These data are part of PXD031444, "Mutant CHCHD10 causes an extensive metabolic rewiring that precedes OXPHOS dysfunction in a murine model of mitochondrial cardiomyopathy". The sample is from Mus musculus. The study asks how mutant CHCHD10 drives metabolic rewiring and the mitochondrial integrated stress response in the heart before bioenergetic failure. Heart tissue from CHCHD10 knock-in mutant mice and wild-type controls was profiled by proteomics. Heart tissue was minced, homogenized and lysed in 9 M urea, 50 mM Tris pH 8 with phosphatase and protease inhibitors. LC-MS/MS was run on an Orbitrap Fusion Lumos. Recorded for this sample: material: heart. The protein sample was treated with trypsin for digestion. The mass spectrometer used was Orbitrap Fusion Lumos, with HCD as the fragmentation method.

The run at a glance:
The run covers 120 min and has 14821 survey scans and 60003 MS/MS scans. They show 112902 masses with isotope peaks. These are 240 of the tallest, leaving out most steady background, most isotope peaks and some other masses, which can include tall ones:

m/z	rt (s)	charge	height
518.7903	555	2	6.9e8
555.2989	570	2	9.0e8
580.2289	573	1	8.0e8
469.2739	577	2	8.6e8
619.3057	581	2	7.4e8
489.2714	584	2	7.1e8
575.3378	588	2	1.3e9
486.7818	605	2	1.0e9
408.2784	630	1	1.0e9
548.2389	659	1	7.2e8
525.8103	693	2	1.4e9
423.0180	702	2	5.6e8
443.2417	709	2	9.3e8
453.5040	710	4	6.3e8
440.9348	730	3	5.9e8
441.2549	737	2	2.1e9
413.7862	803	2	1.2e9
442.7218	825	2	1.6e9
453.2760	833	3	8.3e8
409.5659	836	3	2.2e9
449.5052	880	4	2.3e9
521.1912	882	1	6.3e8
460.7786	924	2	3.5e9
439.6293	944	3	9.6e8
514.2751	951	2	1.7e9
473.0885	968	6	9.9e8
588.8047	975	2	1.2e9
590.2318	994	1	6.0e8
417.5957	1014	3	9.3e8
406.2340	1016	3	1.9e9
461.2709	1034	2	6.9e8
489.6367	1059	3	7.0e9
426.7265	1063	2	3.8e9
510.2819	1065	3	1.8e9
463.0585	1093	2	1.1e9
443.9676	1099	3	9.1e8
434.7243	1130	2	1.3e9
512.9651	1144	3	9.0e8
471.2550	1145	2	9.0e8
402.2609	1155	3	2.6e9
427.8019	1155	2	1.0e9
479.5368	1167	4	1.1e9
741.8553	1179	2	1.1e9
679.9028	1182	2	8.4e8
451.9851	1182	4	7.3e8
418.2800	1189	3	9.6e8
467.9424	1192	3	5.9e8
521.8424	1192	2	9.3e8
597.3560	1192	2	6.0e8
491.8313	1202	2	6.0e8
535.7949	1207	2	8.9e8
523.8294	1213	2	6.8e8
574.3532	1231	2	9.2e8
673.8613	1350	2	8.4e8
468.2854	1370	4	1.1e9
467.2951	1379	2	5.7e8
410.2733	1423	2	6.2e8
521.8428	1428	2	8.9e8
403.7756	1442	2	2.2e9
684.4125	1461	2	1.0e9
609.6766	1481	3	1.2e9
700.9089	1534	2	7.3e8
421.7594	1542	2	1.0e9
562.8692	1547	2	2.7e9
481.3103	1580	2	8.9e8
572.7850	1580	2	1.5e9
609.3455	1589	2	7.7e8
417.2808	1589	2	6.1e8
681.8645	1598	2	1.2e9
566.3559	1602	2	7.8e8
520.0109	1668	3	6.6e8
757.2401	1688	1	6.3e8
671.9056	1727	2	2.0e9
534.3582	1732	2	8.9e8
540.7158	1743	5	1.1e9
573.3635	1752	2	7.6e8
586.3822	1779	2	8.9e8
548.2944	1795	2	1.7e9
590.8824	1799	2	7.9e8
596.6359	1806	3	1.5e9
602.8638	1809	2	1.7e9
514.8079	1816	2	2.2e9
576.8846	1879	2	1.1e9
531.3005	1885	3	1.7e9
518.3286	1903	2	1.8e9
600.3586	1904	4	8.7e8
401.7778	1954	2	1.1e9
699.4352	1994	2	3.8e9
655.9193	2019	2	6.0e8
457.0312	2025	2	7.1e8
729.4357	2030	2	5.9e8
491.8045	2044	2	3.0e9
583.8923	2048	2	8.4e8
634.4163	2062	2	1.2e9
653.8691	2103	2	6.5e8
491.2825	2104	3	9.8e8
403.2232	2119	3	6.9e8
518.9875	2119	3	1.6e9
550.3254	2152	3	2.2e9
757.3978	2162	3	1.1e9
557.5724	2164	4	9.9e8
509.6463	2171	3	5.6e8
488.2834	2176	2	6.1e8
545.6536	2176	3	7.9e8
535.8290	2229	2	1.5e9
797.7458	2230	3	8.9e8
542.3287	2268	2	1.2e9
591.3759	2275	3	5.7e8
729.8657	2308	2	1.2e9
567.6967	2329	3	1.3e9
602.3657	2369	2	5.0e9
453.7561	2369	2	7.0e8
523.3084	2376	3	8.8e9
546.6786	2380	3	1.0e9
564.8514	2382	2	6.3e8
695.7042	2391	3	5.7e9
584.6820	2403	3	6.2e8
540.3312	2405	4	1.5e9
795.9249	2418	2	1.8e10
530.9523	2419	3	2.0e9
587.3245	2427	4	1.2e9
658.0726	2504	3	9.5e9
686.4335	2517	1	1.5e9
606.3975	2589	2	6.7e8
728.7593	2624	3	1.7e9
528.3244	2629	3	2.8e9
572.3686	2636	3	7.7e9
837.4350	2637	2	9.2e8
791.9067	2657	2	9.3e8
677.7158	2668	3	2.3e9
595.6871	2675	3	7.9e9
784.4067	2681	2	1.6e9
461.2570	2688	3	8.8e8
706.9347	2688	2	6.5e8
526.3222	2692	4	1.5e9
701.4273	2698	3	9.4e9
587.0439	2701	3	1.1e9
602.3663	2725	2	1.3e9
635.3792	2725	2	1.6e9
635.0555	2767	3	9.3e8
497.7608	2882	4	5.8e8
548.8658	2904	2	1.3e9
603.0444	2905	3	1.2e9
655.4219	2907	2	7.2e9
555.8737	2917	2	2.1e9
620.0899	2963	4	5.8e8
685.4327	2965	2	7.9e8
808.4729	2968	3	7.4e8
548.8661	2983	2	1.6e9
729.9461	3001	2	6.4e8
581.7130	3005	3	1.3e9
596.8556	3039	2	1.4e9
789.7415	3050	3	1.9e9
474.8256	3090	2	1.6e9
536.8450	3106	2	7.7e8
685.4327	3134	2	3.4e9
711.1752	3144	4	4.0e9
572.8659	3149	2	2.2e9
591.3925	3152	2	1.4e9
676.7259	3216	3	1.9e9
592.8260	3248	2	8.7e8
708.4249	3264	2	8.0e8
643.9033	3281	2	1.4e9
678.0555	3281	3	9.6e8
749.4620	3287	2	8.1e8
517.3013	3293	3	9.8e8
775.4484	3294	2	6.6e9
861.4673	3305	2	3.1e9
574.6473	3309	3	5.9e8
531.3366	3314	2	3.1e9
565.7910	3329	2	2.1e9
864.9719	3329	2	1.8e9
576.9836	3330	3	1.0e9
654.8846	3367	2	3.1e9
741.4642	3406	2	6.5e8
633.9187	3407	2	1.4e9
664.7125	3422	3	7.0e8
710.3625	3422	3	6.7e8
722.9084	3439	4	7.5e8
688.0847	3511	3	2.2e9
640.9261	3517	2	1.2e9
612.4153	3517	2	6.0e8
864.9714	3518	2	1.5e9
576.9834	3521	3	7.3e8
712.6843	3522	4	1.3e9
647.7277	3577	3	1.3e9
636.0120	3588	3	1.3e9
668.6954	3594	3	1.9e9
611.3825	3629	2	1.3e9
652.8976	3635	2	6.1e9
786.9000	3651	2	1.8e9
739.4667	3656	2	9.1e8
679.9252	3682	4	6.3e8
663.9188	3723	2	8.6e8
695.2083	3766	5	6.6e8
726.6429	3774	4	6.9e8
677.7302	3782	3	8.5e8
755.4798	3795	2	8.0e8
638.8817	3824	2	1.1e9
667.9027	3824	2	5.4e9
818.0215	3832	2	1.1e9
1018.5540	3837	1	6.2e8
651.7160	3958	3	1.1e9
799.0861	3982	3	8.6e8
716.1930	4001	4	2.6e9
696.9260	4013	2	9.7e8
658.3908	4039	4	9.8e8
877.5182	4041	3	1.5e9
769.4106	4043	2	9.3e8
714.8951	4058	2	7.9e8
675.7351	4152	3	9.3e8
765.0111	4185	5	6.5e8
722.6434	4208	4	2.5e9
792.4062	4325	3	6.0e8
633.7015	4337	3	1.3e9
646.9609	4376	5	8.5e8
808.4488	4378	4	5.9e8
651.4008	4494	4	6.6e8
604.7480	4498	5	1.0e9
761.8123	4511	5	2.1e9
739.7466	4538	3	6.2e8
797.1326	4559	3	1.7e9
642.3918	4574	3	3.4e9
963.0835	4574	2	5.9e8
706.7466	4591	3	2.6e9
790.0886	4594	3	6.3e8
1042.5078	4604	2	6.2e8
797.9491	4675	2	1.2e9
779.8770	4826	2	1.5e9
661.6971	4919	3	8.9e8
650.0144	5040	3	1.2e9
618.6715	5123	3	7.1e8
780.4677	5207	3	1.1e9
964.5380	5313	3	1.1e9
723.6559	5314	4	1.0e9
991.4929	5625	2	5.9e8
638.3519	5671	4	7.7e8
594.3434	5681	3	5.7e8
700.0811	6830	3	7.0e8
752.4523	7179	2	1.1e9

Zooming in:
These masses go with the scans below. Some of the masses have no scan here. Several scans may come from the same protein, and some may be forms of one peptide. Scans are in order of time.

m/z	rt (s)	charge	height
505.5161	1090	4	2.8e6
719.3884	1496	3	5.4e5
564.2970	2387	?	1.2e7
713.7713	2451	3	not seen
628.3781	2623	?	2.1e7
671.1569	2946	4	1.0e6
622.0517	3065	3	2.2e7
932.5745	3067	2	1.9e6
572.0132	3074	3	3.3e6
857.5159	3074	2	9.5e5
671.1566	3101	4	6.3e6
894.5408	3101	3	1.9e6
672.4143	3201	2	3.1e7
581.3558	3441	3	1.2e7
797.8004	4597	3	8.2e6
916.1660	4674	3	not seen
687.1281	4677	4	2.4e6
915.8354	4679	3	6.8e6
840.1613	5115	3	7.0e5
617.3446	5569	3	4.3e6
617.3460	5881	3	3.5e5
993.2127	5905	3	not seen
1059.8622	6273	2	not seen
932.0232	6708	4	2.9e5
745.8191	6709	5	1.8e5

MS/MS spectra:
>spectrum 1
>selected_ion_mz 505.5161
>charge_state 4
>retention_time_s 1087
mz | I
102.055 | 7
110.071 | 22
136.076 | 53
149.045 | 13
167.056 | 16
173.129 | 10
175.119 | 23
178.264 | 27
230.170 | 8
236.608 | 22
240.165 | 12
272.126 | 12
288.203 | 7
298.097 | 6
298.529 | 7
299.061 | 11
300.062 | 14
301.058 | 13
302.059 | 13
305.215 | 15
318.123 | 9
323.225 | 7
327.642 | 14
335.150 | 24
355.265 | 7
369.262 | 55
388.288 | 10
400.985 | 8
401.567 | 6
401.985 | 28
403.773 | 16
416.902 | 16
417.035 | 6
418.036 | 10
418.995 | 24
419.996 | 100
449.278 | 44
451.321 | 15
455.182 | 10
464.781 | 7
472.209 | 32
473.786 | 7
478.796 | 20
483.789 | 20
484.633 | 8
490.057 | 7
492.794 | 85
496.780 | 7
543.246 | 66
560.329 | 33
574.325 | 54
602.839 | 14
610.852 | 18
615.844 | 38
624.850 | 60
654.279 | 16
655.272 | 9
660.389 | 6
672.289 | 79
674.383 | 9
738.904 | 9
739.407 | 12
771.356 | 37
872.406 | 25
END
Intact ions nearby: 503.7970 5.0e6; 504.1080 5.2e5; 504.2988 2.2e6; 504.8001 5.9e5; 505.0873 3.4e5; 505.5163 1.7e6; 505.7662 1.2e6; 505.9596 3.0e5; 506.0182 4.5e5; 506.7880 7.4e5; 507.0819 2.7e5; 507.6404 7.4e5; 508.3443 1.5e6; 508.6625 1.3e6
Rank 1: [+304.2071]-K[+304.2071]C[+57.0215]SYTVEAHC[+57.0215]R
Assignment confidence: 99%
Source protein: Beta-2-glycoprotein 1 (Apoh, Q01339)
Ion assignments: 175.119 [y1], 335.150 [y2], 472.209 [y3], 236.608 [y3^2], 543.246 [y4], 272.126 [y4^2], 672.289 [y5], 771.356 [y6], 872.406 [y7], 369.262 [b1^2], 449.278 [b2^2], 492.794 [b3^2], 574.325 [b4^2], 624.850 [b5^2], 674.383 [b6^2], 738.904 [b7^2], 318.123 [y2-NH3], 455.182 [y3-NH3], 654.279 [y5-H2O], 327.642 [y5-H2O^2], 483.789 [b3-H2O^2], 615.844 [b5-H2O^2], 298.097 [internal HC[+57.0215]], 102.055 [immonium E], 110.071 [immonium H], 136.076 [immonium Y], 305.215 [intact tag], 739.407 [b7^2 iso1]

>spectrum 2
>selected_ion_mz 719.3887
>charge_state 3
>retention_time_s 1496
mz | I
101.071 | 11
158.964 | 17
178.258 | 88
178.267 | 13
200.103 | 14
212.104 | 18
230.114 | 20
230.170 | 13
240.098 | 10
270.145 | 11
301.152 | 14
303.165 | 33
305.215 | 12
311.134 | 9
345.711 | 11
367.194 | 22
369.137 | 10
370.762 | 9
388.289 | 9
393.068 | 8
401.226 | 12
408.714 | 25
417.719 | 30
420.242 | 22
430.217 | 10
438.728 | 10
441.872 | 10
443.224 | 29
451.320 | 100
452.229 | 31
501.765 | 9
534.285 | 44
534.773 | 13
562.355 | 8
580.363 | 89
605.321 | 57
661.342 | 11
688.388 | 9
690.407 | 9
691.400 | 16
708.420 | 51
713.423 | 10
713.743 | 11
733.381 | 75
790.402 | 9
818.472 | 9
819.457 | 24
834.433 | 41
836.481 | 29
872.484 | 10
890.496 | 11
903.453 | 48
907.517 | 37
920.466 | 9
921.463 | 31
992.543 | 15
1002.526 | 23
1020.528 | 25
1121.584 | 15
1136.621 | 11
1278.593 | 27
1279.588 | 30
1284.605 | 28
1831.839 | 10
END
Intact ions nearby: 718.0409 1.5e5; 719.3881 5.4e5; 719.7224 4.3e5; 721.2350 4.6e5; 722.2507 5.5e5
Rank 1: [+304.2071]-DNAQTSVTQAQQEK[+304.2071]
Assignment confidence: 99%
Source protein: Nuclear mitotic apparatus protein 1 (Numa1, E9Q7G0)
Ion assignments: 451.320 [y1], 580.363 [y2], 708.420 [y3], 836.481 [y4], 907.517 [y5], 1136.621 [y7], 420.242 [b1], 534.285 [b2], 605.321 [b3], 733.381 [b4], 834.433 [b5], 921.463 [b6], 1020.528 [b7], 1121.584 [b8], 562.355 [y2-H2O], 690.407 [y3-H2O], 691.400 [y3-NH3], 345.711 [y3-H2O^2], 818.472 [y4-H2O], 819.457 [y4-NH3], 890.496 [y5-NH3], 903.453 [b6-H2O], 1002.526 [b7-H2O], 200.103 [internal AQ], 212.104 [internal QT-H2O], 230.114 [internal QT], 301.152 [internal AQT], 101.071 [immonium Q], 305.215 [intact tag]

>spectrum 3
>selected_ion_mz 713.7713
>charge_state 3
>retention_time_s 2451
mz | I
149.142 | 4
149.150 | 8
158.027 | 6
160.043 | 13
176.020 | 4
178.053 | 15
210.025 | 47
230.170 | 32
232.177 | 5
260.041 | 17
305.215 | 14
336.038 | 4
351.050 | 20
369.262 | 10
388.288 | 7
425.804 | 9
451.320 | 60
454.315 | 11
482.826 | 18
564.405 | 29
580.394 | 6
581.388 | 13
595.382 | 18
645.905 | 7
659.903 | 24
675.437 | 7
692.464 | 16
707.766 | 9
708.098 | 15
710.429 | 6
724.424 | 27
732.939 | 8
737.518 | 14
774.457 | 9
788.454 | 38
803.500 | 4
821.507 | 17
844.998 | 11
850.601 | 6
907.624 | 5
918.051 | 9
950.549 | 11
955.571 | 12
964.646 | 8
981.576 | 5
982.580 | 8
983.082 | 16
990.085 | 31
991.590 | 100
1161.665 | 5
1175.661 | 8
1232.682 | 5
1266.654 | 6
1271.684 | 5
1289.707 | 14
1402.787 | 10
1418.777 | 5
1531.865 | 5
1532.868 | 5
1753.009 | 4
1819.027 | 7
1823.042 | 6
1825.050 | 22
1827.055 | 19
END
Rank 1: [+304.2071]-K[+304.2071]LGGPQEEQIK[+304.2071]
Assignment confidence: 99%
Source protein: Transaldolase (Taldo1, Q93092)
Ion assignments: 451.320 [y1], 564.405 [y2], 692.464 [y3], 821.507 [y4], 950.549 [y5], 1175.661 [y7], 1232.682 [y8], 1289.707 [y9], 1402.787 [y10], 737.518 [b1], 369.262 [b1^2], 850.601 [b2], 425.804 [b2^2], 907.624 [b3], 454.315 [b3^2], 964.646 [b4], 482.826 [b4^2], 595.382 [b6^2], 659.903 [b7^2], 724.424 [b8^2], 788.454 [b9^2], 844.998 [b10^2], 675.437 [y3-NH3], 803.500 [y4-H2O], 1271.684 [y9-H2O], 707.766 [parent-H2O^3], 708.098 [parent-NH3^3], 305.215 [intact tag]

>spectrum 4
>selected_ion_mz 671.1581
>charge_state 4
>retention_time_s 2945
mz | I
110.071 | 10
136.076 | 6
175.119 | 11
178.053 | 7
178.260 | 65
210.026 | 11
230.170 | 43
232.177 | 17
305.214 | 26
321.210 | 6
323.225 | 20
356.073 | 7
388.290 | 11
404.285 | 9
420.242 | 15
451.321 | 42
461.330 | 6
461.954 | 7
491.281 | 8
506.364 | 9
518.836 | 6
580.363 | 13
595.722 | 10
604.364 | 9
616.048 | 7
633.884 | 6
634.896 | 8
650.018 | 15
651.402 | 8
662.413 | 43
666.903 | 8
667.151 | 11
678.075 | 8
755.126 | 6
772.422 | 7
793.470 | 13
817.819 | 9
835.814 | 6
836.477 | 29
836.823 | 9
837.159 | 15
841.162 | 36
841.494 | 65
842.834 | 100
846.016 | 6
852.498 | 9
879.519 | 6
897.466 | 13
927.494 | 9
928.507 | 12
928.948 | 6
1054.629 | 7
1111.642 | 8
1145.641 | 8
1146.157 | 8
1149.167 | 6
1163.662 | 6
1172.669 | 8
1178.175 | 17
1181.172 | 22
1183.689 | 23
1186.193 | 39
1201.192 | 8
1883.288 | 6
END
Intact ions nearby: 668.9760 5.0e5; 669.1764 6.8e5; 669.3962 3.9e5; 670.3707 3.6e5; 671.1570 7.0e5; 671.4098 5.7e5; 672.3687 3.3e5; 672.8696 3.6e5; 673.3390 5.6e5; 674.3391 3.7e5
Rank 1: [+304.2071]-DALK[+304.2071]TEFK[+304.2071]ANAEK[+304.2071]
Assignment confidence: 99%
Source protein: ATP synthase F(1) complex subunit epsilon, mitochondrial (Atp5f1e, P56382)
Ion assignments: 451.321 [y1], 580.363 [y2], 651.402 [y3], 836.477 [y5], 634.896 [y6^2], 420.242 [b1], 491.281 [b2], 604.364 [b3], 518.836 [b4^2], 633.884 [b6^2], 616.048 [b8^3], 666.903 [parent-NH3^4], 305.214 [intact tag], 667.151 [parent-NH3^4 iso1]

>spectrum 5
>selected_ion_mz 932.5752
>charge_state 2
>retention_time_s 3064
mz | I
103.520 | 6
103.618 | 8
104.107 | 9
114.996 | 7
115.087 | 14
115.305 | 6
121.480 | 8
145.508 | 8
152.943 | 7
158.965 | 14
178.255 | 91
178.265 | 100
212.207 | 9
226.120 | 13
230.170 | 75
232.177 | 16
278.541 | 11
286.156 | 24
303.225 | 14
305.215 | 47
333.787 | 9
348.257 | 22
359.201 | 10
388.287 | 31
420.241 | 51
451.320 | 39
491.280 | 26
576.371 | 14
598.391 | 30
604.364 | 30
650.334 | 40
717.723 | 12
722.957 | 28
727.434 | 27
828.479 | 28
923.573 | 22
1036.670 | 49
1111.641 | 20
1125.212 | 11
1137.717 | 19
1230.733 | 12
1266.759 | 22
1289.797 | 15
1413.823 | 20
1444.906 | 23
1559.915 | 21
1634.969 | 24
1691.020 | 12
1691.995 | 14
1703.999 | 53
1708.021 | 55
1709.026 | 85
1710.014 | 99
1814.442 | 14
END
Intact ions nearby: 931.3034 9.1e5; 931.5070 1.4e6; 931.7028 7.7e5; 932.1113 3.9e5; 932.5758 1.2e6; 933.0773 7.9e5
Against scan 4, the neutral mass is about 817.47 Da lighter. Shared peaks include scan 4's b1, b2, b3 and y1.
Rank 1: [+304.2071]-DALK[+304.2071]TEFK[+304.2071]
Assignment confidence: 99%
Source protein: ATP synthase F(1) complex subunit epsilon, mitochondrial (Atp5f1e, P56382)
Ion assignments: 451.320 [y1], 598.391 [y2], 727.434 [y3], 828.479 [y4], 1444.906 [y7], 722.957 [y7^2], 420.241 [b1], 491.280 [b2], 604.364 [b3], 1036.670 [b4], 1137.717 [b5], 1266.759 [b6], 1413.823 [b7], 576.371 [a3], 923.573 [parent-H2O^2], 305.215 [intact tag]

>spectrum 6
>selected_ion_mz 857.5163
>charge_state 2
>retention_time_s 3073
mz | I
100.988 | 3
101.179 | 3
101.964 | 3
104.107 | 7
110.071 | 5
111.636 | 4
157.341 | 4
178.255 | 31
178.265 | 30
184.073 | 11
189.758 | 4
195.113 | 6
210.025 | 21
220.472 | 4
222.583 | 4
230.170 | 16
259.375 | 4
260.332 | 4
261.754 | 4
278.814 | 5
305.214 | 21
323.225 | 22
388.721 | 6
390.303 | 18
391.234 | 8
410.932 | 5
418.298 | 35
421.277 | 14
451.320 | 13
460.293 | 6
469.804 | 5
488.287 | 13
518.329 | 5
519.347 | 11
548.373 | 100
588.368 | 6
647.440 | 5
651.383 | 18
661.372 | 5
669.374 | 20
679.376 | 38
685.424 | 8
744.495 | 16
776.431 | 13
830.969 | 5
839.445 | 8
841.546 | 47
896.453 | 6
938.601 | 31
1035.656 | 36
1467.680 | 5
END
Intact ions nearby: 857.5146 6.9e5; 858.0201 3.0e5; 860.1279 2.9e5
Rank 1: [+304.2071]-ITC[+57.0215]PPPPVPK[+304.2071]
Assignment confidence: 99%
Source protein: Beta-2-glycoprotein 1 (Apoh, Q01339)
Ion assignments: 451.320 [y1], 548.373 [y2], 647.440 [y3], 744.495 [y4], 841.546 [y5], 421.277 [y5^2], 938.601 [y6], 469.804 [y6^2], 1035.656 [y7], 518.329 [y7^2], 418.298 [b1], 519.347 [b2], 679.376 [b3], 776.431 [b4], 661.372 [b3-H2O], 390.303 [a1], 651.383 [a3], 195.113 [internal PP], 391.234 [internal PPPV], 488.287 [internal PPPPV], 305.214 [intact tag]

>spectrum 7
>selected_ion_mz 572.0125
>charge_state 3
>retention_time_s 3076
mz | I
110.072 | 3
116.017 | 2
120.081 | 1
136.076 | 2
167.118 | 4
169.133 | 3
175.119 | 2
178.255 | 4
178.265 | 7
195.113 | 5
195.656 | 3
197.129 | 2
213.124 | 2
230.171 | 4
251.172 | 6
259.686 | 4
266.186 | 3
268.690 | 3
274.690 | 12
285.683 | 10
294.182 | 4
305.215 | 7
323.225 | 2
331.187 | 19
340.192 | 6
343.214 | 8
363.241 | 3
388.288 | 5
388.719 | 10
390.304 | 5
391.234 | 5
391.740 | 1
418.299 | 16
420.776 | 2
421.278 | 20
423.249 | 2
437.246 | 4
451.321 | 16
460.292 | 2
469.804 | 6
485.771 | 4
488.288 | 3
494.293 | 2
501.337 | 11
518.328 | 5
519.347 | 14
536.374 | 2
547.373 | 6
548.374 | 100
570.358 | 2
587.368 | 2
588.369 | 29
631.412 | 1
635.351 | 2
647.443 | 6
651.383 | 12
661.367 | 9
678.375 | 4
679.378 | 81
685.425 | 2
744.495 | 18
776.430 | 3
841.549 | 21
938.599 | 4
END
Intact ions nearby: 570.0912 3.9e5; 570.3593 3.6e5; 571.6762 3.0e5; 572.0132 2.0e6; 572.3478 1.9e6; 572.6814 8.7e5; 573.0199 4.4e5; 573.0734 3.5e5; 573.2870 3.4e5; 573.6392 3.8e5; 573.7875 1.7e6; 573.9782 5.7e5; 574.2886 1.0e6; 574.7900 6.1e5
Same neutral mass as scan 6, in a different charge state and at about the same time. Shared peaks include that scan's y2, y3, y4, y5, y5^2, y6, y6^2 and y7^2.
Rank 1: [+304.2071]-ITC[+57.0215]PPPPVPK[+304.2071]
Assignment confidence: 99%
Source protein: Beta-2-glycoprotein 1 (Apoh, Q01339)
Ion assignments: 451.321 [y1], 548.374 [y2], 274.690 [y2^2], 647.443 [y3], 744.495 [y4], 841.549 [y5], 421.278 [y5^2], 938.599 [y6], 469.804 [y6^2], 518.328 [y7^2], 418.299 [b1], 519.347 [b2], 679.378 [b3], 776.430 [b4], 501.337 [b2-H2O], 661.367 [b3-H2O], 390.304 [a1], 651.383 [a3], 167.118 [internal PP-CO], 169.133 [internal PV-CO], 195.113 [internal PP], 197.129 [internal PV], 294.182 [internal PPV], 391.234 [internal PPPV], 488.288 [internal PPPPV], 305.215 [intact tag]

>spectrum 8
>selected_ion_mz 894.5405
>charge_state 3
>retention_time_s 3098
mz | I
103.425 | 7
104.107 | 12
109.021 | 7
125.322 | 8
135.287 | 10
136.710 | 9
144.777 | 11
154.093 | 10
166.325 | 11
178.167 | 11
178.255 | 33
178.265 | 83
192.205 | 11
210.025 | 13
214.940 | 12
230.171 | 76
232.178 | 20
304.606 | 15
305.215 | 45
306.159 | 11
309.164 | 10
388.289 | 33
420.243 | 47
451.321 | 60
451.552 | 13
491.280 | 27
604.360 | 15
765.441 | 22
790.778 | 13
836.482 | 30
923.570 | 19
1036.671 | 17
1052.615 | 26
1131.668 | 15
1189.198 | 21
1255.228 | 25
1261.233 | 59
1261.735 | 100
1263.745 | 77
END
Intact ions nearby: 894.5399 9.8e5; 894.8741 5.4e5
The same neutral mass as scan 4, at another charge, but 3 min later. The peaks in common include that scan's b1, b2, b3, y1 and y5.
Rank 1: [+304.2071]-DALK[+304.2071]TEFK[+304.2071]ANAEK[+304.2071]
Assignment confidence: 99%
Source protein: ATP synthase F(1) complex subunit epsilon, mitochondrial (Atp5f1e, P56382)
Ion assignments: 451.321 [y1], 765.441 [y4], 836.482 [y5], 420.243 [b1], 491.280 [b2], 604.360 [b3], 1036.671 [b4], 923.570 [b8^2], 305.215 [intact tag]

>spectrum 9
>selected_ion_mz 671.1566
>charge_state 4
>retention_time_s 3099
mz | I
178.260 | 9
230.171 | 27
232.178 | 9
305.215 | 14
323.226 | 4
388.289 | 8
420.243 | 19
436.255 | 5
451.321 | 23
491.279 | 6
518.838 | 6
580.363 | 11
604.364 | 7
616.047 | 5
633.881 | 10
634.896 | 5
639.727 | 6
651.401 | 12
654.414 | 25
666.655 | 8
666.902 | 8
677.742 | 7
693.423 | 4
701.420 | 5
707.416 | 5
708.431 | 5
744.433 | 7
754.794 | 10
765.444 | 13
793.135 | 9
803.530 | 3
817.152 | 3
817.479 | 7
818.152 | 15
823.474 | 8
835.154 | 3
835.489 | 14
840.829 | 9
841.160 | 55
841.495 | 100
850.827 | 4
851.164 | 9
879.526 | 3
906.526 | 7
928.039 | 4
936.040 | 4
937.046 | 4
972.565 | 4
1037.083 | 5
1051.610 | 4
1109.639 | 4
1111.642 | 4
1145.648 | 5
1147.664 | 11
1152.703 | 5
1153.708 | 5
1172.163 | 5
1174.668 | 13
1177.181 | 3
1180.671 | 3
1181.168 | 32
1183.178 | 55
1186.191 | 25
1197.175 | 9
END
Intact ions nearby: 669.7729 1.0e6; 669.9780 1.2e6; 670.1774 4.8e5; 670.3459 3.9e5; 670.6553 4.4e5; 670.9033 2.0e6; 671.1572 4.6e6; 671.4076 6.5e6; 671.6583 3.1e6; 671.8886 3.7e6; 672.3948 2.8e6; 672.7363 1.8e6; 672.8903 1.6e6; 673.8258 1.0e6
Same neutral mass as scan 8, in a different charge state and at about the same time. Shared peaks include that scan's b1, b2, b3, y1 and y4.
Rank 1: [+304.2071]-DALK[+304.2071]TEFK[+304.2071]ANAEK[+304.2071]
Assignment confidence: 99%
Source protein: ATP synthase F(1) complex subunit epsilon, mitochondrial (Atp5f1e, P56382)
Ion assignments: 451.321 [y1], 580.363 [y2], 651.401 [y3], 765.444 [y4], 634.896 [y6^2], 708.431 [y7^2], 823.474 [y9^2], 693.423 [y10^3], 754.794 [y12^3], 420.243 [b1], 491.279 [b2], 604.364 [b3], 518.838 [b4^2], 633.881 [b6^2], 707.416 [b7^2], 616.047 [b8^3], 639.727 [b9^3], 677.742 [b10^3], 701.420 [b11^3], 744.433 [b12^3], 666.655 [parent-H2O^4], 666.902 [parent-NH3^4], 305.215 [intact tag]

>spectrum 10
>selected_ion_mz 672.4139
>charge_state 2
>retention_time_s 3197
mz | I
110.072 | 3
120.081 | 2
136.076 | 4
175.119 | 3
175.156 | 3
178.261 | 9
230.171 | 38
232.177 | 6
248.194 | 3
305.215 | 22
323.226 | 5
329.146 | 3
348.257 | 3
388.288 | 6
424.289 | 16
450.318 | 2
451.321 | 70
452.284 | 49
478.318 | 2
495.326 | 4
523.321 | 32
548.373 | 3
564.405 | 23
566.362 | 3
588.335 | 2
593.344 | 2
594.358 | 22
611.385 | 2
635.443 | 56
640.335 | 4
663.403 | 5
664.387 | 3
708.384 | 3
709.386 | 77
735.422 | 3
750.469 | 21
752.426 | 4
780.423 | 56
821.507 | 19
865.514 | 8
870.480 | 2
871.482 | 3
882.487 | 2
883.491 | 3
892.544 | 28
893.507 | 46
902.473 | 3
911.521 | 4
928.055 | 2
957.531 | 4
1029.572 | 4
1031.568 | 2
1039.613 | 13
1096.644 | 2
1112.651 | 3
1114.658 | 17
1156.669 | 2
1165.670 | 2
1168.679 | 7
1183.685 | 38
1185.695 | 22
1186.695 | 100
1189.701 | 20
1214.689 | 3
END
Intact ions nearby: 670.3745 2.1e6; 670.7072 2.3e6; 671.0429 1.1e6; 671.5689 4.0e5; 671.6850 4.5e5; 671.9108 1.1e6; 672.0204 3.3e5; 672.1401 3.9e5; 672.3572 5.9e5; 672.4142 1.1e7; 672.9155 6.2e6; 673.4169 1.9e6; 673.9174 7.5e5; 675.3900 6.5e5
Rank 1: [+304.2071]-FAADAIK[+304.2071]
Assignment confidence: 99%
Source protein: Transaldolase (Taldo1, Q93092)
Ion assignments: 451.321 [y1], 564.405 [y2], 635.443 [y3], 750.469 [y4], 821.507 [y5], 892.544 [y6], 452.284 [b1], 523.321 [b2], 594.358 [b3], 709.386 [b4], 780.423 [b5], 893.507 [b6], 424.289 [a1], 495.326 [a2], 566.362 [a3], 752.426 [a5], 865.514 [a6], 663.403 [parent-H2O^2], 329.146 [internal AADA], 120.081 [immonium F], 305.215 [intact tag]

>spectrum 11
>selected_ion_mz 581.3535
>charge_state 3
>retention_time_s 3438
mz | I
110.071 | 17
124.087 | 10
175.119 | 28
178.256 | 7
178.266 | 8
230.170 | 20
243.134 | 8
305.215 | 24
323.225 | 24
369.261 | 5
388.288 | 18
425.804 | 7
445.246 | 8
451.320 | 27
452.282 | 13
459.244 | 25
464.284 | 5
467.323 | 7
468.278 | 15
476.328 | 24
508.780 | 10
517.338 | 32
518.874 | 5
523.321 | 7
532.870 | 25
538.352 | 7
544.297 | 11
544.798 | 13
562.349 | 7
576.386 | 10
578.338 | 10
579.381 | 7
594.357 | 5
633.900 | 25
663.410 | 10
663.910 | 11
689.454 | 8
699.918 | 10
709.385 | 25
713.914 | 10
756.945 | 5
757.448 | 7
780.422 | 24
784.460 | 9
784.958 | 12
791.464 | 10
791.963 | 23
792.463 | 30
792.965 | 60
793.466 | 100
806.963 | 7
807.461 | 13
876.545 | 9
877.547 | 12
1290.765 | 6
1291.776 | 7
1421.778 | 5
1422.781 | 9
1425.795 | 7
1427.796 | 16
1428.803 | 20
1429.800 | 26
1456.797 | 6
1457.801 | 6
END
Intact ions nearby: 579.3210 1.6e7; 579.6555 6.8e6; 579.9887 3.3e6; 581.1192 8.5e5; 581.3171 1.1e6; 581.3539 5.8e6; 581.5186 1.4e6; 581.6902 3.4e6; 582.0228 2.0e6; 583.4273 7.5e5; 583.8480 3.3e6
Relative to scan 10, this peptide measures about 398.23 Da heavier. Shared peaks include that scan's b1, b2, b3, b4 and b5. Shifted by that mass: that scan's y6 to 1290.765 (y9 here).
Rank 1: [+304.2071]-FAADAIK[+304.2071]LER
Assignment confidence: 99%
Source protein: Transaldolase (Taldo1, Q93092)
Ion assignments: 175.119 [y1], 517.338 [y6^2], 1290.765 [y9], 452.282 [b1], 523.321 [b2], 594.357 [b3], 709.385 [b4], 780.422 [b5], 663.410 [b7^2], 305.215 [intact tag], 663.910 [b7^2 iso1], 1291.776 [y9 iso1]

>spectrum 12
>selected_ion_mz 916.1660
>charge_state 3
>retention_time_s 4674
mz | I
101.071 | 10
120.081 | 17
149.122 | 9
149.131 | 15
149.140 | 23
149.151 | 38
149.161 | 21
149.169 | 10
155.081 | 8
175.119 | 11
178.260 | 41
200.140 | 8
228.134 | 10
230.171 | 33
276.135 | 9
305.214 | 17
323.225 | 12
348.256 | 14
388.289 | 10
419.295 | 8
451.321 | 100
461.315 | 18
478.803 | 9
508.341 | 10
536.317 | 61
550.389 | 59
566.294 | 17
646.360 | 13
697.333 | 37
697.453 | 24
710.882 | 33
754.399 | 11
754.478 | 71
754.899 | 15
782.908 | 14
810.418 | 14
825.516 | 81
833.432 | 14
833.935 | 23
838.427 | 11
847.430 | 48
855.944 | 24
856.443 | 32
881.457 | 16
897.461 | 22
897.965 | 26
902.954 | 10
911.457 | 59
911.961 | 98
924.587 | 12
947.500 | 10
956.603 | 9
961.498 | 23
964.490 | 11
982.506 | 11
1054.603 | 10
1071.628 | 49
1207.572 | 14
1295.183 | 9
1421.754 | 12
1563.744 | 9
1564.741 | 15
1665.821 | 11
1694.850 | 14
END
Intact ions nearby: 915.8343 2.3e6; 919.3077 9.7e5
Rank 1: [+304.2071]-RPWLVDYGESGEQVAGFVK[+304.2071] isolated at M+1
Assignment confidence: 55%
Runners-up: [+304.2071]-RPWLVDYGESGEQ[+0.9840]VAGFVK[+304.2071] - 35%
Either deamidation, or the instrument picked a heavier isotope.
Source protein: Lysosomal protective protein (Ctsa, P16675)
Ion assignments for the leading candidate: 451.321 [y1], 550.389 [y2], 697.453 [y3], 754.478 [y4], 825.516 [y5], 924.587 [y6], 461.315 [b1], 956.603 [b5], 478.803 [b5^2], 1071.628 [b6], 536.317 [b6^2], 646.360 [b8^2], 710.882 [b9^2], 754.399 [b10^2], 782.908 [b11^2], 847.430 [b12^2], 911.457 [b13^2], 1054.603 [b6-NH3], 838.427 [b12-H2O^2], 902.954 [b13-NH3^2], 200.140 [internal QV-CO], 228.134 [internal QV], 276.135 [internal AGF], 101.071 [immonium Q], 120.081 [immonium F], 305.214 [intact tag], 754.899 [b10^2 iso1], 911.961 [b13^2 iso1]

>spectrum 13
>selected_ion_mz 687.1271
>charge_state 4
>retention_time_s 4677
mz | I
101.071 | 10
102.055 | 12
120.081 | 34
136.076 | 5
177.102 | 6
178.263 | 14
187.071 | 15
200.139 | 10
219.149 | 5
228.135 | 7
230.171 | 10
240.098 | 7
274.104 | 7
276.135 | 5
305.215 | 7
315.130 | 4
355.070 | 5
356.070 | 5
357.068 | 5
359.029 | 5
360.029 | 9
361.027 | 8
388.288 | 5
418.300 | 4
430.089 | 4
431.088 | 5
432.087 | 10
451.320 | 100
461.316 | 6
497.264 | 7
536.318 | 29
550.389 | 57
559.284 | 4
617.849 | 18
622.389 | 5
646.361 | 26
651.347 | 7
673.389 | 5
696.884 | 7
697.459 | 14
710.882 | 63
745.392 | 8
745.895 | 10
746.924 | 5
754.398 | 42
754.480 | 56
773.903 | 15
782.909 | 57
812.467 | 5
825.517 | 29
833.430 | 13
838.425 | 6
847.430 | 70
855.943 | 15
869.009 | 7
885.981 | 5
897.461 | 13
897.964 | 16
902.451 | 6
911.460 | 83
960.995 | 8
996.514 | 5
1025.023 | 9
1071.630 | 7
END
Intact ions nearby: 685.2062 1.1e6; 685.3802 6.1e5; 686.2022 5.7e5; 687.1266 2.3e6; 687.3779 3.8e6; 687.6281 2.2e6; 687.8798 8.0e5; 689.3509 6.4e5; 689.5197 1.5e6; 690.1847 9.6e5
Rank 1: [+304.2071]-RPWLVDYGESGEQVAGFVK[+304.2071]
Assignment confidence: 99%
Source protein: Lysosomal protective protein (Ctsa, P16675)
Ion assignments: 451.320 [y1], 550.389 [y2], 697.459 [y3], 754.480 [y4], 825.517 [y5], 461.316 [b1], 1071.630 [b6], 536.318 [b6^2], 617.849 [b7^2], 646.361 [b8^2], 710.882 [b9^2], 754.398 [b10^2], 782.909 [b11^2], 847.430 [b12^2], 911.460 [b13^2], 960.995 [b14^2], 996.514 [b15^2], 1025.023 [b16^2], 745.392 [b10-H2O^2], 773.903 [b11-H2O^2], 838.425 [b12-H2O^2], 902.451 [b13-H2O^2], 187.071 [internal GE], 200.139 [internal QV-CO], 228.135 [internal QV], 274.104 [internal GES], 276.135 [internal AGF], 315.130 [internal GEQ], 101.071 [immonium Q], 102.055 [immonium E], 120.081 [immonium F], 136.076 [immonium Y], 305.215 [intact tag], 745.895 [b10-H2O^2 iso1]

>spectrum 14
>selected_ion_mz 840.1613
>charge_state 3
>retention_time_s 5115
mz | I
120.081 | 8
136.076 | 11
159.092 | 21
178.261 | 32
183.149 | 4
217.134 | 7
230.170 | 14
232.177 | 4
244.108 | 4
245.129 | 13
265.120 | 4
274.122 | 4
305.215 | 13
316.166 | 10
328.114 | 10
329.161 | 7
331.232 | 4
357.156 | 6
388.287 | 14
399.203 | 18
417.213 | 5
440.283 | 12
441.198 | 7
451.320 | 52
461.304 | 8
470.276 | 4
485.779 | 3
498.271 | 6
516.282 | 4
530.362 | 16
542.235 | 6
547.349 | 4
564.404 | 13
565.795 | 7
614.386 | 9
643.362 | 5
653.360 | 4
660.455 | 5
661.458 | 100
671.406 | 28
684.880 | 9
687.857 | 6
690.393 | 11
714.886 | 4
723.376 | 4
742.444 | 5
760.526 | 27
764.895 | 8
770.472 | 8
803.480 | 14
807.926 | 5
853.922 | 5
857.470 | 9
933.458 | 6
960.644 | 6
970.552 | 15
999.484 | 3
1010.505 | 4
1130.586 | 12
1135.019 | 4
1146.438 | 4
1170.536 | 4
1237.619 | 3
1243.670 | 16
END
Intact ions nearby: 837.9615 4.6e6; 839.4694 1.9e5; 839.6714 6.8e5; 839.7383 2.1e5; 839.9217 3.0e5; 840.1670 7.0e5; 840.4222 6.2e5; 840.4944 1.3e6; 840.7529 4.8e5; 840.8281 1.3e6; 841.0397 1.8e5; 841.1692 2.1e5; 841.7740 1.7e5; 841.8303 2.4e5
Rank 1: IC[+57.0215]PK[+304.2071]PDDLPFATVVPLK[+304.2071]
Assignment confidence: 99%
Source protein: Beta-2-glycoprotein 1 (Apoh, Q01339)
Ion assignments: 451.320 [y1], 564.404 [y2], 661.458 [y3], 331.232 [y3^2], 760.526 [y4], 960.644 [y6], 274.122 [b2], 803.480 [b4], 1130.586 [b7], 565.795 [b7^2], 1243.670 [b8], 316.166 [internal PFA], 328.114 [internal PDD], 417.213 [internal PFAT], 441.198 [internal PDDL], 516.282 [internal PFATV], 690.393 [internal C[+57.0215]PK[+304.2071]], 742.444 [internal PK[+304.2071]PD], 857.470 [internal PK[+304.2071]PDD], 970.552 [internal PK[+304.2071]PDDL], 120.081 [immonium F], 305.215 [intact tag]

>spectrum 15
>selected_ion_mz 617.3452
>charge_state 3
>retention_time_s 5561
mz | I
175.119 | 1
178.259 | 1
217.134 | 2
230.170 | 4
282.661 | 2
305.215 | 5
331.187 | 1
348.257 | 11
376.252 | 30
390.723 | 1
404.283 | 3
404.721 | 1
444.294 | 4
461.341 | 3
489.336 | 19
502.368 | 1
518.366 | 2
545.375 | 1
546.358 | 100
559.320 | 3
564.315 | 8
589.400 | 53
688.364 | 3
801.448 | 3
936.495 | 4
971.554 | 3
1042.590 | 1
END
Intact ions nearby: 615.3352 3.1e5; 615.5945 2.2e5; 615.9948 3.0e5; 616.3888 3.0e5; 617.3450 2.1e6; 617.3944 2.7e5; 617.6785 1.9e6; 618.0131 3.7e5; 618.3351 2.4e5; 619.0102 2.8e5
Rank 1: [+304.2071]-VC[+57.0215]PFAGILEN[+0.9840]GIVR
Assignment confidence: 90%
Source protein: Beta-2-glycoprotein 1 (Apoh, Q01339)
Ion assignments: 175.119 [y1], 444.294 [y4], 559.320 [y5], 688.364 [y6], 801.448 [y7], 971.554 [y9], 1042.590 [y10], 404.283 [b1], 564.315 [b2], 936.495 [b6], 305.215 [intact tag]

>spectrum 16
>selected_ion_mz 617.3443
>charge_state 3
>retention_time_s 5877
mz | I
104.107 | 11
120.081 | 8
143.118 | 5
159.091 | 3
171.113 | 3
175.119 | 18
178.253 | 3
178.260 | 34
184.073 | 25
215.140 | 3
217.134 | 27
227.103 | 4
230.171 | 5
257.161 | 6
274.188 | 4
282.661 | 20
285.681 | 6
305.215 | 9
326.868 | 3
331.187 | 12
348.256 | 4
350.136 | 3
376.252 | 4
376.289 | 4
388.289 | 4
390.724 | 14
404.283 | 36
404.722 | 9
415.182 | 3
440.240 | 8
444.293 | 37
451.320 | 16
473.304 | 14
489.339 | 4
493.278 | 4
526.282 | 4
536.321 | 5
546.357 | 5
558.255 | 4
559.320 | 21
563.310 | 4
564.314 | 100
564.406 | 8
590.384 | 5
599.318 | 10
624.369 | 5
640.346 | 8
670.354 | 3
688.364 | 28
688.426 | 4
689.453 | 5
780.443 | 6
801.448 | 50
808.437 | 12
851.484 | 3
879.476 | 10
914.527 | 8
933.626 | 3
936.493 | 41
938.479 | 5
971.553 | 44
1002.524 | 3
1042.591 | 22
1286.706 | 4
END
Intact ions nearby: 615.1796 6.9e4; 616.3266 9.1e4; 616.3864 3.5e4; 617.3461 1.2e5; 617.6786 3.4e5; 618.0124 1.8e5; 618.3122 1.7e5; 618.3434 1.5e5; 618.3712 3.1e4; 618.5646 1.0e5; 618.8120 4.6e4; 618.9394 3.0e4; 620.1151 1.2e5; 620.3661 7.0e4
The same precursor as scan 15, but 5 min later. Recurring here: that scan's b6, y1, y4, y5, y6, y7, y9 and y10.
Rank 1: [+304.2071]-VC[+57.0215]PFAGILEN[+0.9840]GIVR
Assignment confidence: 99%
Source protein: Beta-2-glycoprotein 1 (Apoh, Q01339)
Ion assignments: 175.119 [y1], 274.188 [y2], 444.293 [y4], 559.320 [y5], 688.364 [y6], 801.448 [y7], 914.527 [y8], 971.553 [y9], 1042.591 [y10], 1286.706 [y12], 404.283 [b1], 564.314 [b2], 808.437 [b4], 879.476 [b5], 936.493 [b6], 257.161 [y2-NH3], 670.354 [y6-H2O], 376.289 [a1], 536.321 [a2], 780.443 [a4], 143.118 [internal GI-CO], 171.113 [internal GI], 415.182 [internal LEN[+0.9840]G], 120.081 [immonium F], 305.215 [intact tag]

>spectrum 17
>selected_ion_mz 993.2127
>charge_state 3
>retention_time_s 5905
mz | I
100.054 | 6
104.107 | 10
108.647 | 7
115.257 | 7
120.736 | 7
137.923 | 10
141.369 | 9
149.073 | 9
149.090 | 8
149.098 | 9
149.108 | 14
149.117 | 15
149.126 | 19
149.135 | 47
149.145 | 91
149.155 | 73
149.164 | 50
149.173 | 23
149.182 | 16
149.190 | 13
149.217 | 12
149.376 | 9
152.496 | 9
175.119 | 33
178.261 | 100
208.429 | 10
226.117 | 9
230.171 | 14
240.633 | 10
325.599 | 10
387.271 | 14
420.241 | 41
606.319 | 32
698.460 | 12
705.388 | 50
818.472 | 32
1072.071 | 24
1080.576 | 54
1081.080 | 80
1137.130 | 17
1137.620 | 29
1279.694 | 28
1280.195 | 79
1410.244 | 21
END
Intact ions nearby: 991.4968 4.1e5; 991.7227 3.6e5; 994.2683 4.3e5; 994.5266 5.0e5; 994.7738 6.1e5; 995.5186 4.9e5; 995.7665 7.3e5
Rank 1: [+304.2071]-DWVIPPINLPENSRGPFPQELVR
Assignment confidence: 90%
Source protein: Cadherin-2 (Cdh2, P15116)
Ion assignments: 175.119 [y1], 387.271 [y3], 1080.576 [y19^2], 1137.130 [y20^2], 1279.694 [y22^2], 420.241 [b1], 606.319 [b2], 705.388 [b3], 818.472 [b4], 1072.071 [y19-NH3^2], 1081.080 [y19^2 iso1], 1280.195 [y22^2 iso1]

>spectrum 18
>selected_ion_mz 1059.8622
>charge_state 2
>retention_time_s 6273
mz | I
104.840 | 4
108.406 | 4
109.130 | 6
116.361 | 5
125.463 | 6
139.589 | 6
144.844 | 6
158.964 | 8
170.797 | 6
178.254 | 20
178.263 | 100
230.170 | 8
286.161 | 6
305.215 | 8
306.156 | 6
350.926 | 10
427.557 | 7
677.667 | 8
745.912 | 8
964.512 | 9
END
Rank 1: not identified

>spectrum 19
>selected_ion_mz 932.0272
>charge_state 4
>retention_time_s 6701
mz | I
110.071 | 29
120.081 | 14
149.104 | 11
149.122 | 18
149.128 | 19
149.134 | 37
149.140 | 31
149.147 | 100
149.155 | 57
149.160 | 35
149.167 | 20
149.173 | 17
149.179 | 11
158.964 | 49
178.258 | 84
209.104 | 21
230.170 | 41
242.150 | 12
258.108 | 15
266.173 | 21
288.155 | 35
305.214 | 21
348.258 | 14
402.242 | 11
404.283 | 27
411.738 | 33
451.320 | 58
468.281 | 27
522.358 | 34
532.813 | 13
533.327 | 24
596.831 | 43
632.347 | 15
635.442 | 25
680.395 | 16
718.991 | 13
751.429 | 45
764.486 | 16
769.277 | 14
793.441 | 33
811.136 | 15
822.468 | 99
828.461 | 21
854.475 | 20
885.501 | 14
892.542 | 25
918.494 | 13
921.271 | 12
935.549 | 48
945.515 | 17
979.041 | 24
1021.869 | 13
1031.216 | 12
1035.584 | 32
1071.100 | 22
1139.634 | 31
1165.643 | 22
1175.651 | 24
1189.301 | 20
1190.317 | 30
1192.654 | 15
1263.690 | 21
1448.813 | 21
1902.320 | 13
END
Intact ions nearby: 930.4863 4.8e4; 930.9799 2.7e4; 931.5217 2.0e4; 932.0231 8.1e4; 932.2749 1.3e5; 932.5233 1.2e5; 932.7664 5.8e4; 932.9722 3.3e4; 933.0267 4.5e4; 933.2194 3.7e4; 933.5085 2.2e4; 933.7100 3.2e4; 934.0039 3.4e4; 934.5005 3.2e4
Rank 1: [+304.2071]-VEFAALQEALAHALTEK[+304.2071]EGTDQELAK[+304.2071]
Assignment confidence: 90%
Source protein: Nuclear mitotic apparatus protein 1 (Numa1, E9Q7G0)
Ion assignments: 451.320 [y1], 522.358 [y2], 635.442 [y3], 764.486 [y4], 892.542 [y5], 1165.643 [y8], 979.041 [y12^2], 1035.584 [y13^2], 1071.100 [y14^2], 1139.634 [y15^2], 404.283 [b1], 533.327 [b2], 680.395 [b3], 751.429 [b4], 822.468 [b5], 935.549 [b6], 1192.654 [b8], 1263.690 [b9], 828.461 [b13^2], 811.136 [b17^3], 110.071 [immonium H], 120.081 [immonium F], 305.214 [intact tag]

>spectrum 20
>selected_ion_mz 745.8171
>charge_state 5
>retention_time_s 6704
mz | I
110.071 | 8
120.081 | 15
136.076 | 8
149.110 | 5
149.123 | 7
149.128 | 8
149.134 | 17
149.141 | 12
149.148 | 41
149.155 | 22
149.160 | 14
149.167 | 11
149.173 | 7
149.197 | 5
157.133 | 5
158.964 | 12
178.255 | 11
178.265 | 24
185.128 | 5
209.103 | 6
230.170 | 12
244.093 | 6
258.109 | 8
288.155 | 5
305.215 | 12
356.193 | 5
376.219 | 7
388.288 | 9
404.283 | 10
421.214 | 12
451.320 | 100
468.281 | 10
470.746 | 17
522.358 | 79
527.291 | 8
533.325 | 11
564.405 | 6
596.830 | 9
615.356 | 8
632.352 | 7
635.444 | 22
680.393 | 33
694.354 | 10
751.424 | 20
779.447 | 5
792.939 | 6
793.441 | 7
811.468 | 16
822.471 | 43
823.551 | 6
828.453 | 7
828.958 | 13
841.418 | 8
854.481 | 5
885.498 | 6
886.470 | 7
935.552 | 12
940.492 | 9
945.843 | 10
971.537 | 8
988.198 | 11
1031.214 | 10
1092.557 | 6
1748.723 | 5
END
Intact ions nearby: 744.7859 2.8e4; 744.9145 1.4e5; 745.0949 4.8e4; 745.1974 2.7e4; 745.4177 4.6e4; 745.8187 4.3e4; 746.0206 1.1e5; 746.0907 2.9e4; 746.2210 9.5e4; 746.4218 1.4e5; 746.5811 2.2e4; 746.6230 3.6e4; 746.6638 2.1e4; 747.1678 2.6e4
Same neutral mass as scan 19, at another charge and at about the same time. The peaks in common include that scan's b3, b4, b5, b6, b13^2, y1, y2 and y3.
Rank 1: [+304.2071]-VEFAALQEALAHALTEK[+304.2071]EGTDQELAK[+304.2071]
Assignment confidence: 90%
Source protein: Nuclear mitotic apparatus protein 1 (Numa1, E9Q7G0)
Ion assignments: 451.320 [y1], 522.358 [y2], 635.444 [y3], 404.283 [b1], 533.325 [b2], 680.393 [b3], 751.424 [b4], 822.471 [b5], 935.552 [b6], 792.939 [b12^2], 828.453 [b13^2], 157.133 [internal AL-CO], 185.128 [internal AL], 209.103 [internal AH], 244.093 [internal DQ], 258.109 [internal QE], 110.071 [immonium H], 120.081 [immonium F], 305.215 [intact tag], 793.441 [b12^2 iso1], 828.958 [b13^2 iso1]

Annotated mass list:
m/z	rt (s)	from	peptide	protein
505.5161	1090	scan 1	[+304.2071]-K[+304.2071]C[+57.0215]SYTVEAHC[+57.0215]R	Apoh
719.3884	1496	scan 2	[+304.2071]-DNAQTSVTQAQQEK[+304.2071]	Numa1
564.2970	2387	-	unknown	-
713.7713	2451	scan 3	[+304.2071]-K[+304.2071]LGGPQEEQIK[+304.2071]	Taldo1
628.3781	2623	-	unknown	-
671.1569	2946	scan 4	[+304.2071]-DALK[+304.2071]TEFK[+304.2071]ANAEK[+304.2071]	Atp5f1e
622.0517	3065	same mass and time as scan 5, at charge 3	[+304.2071]-DALK[+304.2071]TEFK[+304.2071]	Atp5f1e
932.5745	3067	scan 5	[+304.2071]-DALK[+304.2071]TEFK[+304.2071]	Atp5f1e
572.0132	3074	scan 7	[+304.2071]-ITC[+57.0215]PPPPVPK[+304.2071]	Apoh
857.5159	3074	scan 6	[+304.2071]-ITC[+57.0215]PPPPVPK[+304.2071]	Apoh
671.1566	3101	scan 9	[+304.2071]-DALK[+304.2071]TEFK[+304.2071]ANAEK[+304.2071]	Atp5f1e
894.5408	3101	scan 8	[+304.2071]-DALK[+304.2071]TEFK[+304.2071]ANAEK[+304.2071]	Atp5f1e
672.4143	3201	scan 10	[+304.2071]-FAADAIK[+304.2071]	Taldo1
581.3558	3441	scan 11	[+304.2071]-FAADAIK[+304.2071]LER	Taldo1
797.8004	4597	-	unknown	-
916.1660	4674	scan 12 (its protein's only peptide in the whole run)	[+304.2071]-RPWLVDYGESGEQVAGFVK[+304.2071] isolated at M+1 (uncertain)	Ctsa (rests on one peptide)
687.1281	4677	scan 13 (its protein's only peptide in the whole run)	[+304.2071]-RPWLVDYGESGEQVAGFVK[+304.2071]	Ctsa (rests on one peptide)
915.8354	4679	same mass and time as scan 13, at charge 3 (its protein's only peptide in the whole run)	[+304.2071]-RPWLVDYGESGEQVAGFVK[+304.2071]	Ctsa (rests on one peptide)
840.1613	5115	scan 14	IC[+57.0215]PK[+304.2071]PDDLPFATVVPLK[+304.2071]	Apoh
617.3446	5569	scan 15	[+304.2071]-VC[+57.0215]PFAGILEN[+0.9840]GIVR	Apoh
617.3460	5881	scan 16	[+304.2071]-VC[+57.0215]PFAGILEN[+0.9840]GIVR	Apoh
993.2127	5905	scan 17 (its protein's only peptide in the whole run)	[+304.2071]-DWVIPPINLPENSRGPFPQELVR	Cdh2 (rests on one peptide)
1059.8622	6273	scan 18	unknown	-
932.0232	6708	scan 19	[+304.2071]-VEFAALQEALAHALTEK[+304.2071]EGTDQELAK[+304.2071]	Numa1
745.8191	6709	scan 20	[+304.2071]-VEFAALQEALAHALTEK[+304.2071]EGTDQELAK[+304.2071]	Numa1

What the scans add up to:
- Scans 1, 6, 7, 14, 15 and 16: 4 peptides of Beta-2-glycoprotein 1 (Apoh, Q01339). These scans cover residues 22-38, 83-96, 140-149 and 306-316 of its 345 residues.
- Scans 2, 19 and 20: 2 peptides of Nuclear mitotic apparatus protein 1 (Numa1, E9Q7G0). These scans cover residues 626-639 and 1030-1055 of its 2094 residues.
- Scans 3, 10 and 11: 3 peptides of Transaldolase (Taldo1, Q93092). These scans cover residues 71-81 and 315-324 of its 337 residues.
- Scans 4, 5, 8 and 9: 2 peptides of ATP synthase F(1) complex subunit epsilon, mitochondrial (Atp5f1e, P56382). These scans cover residues 25-37 of its 52 residues.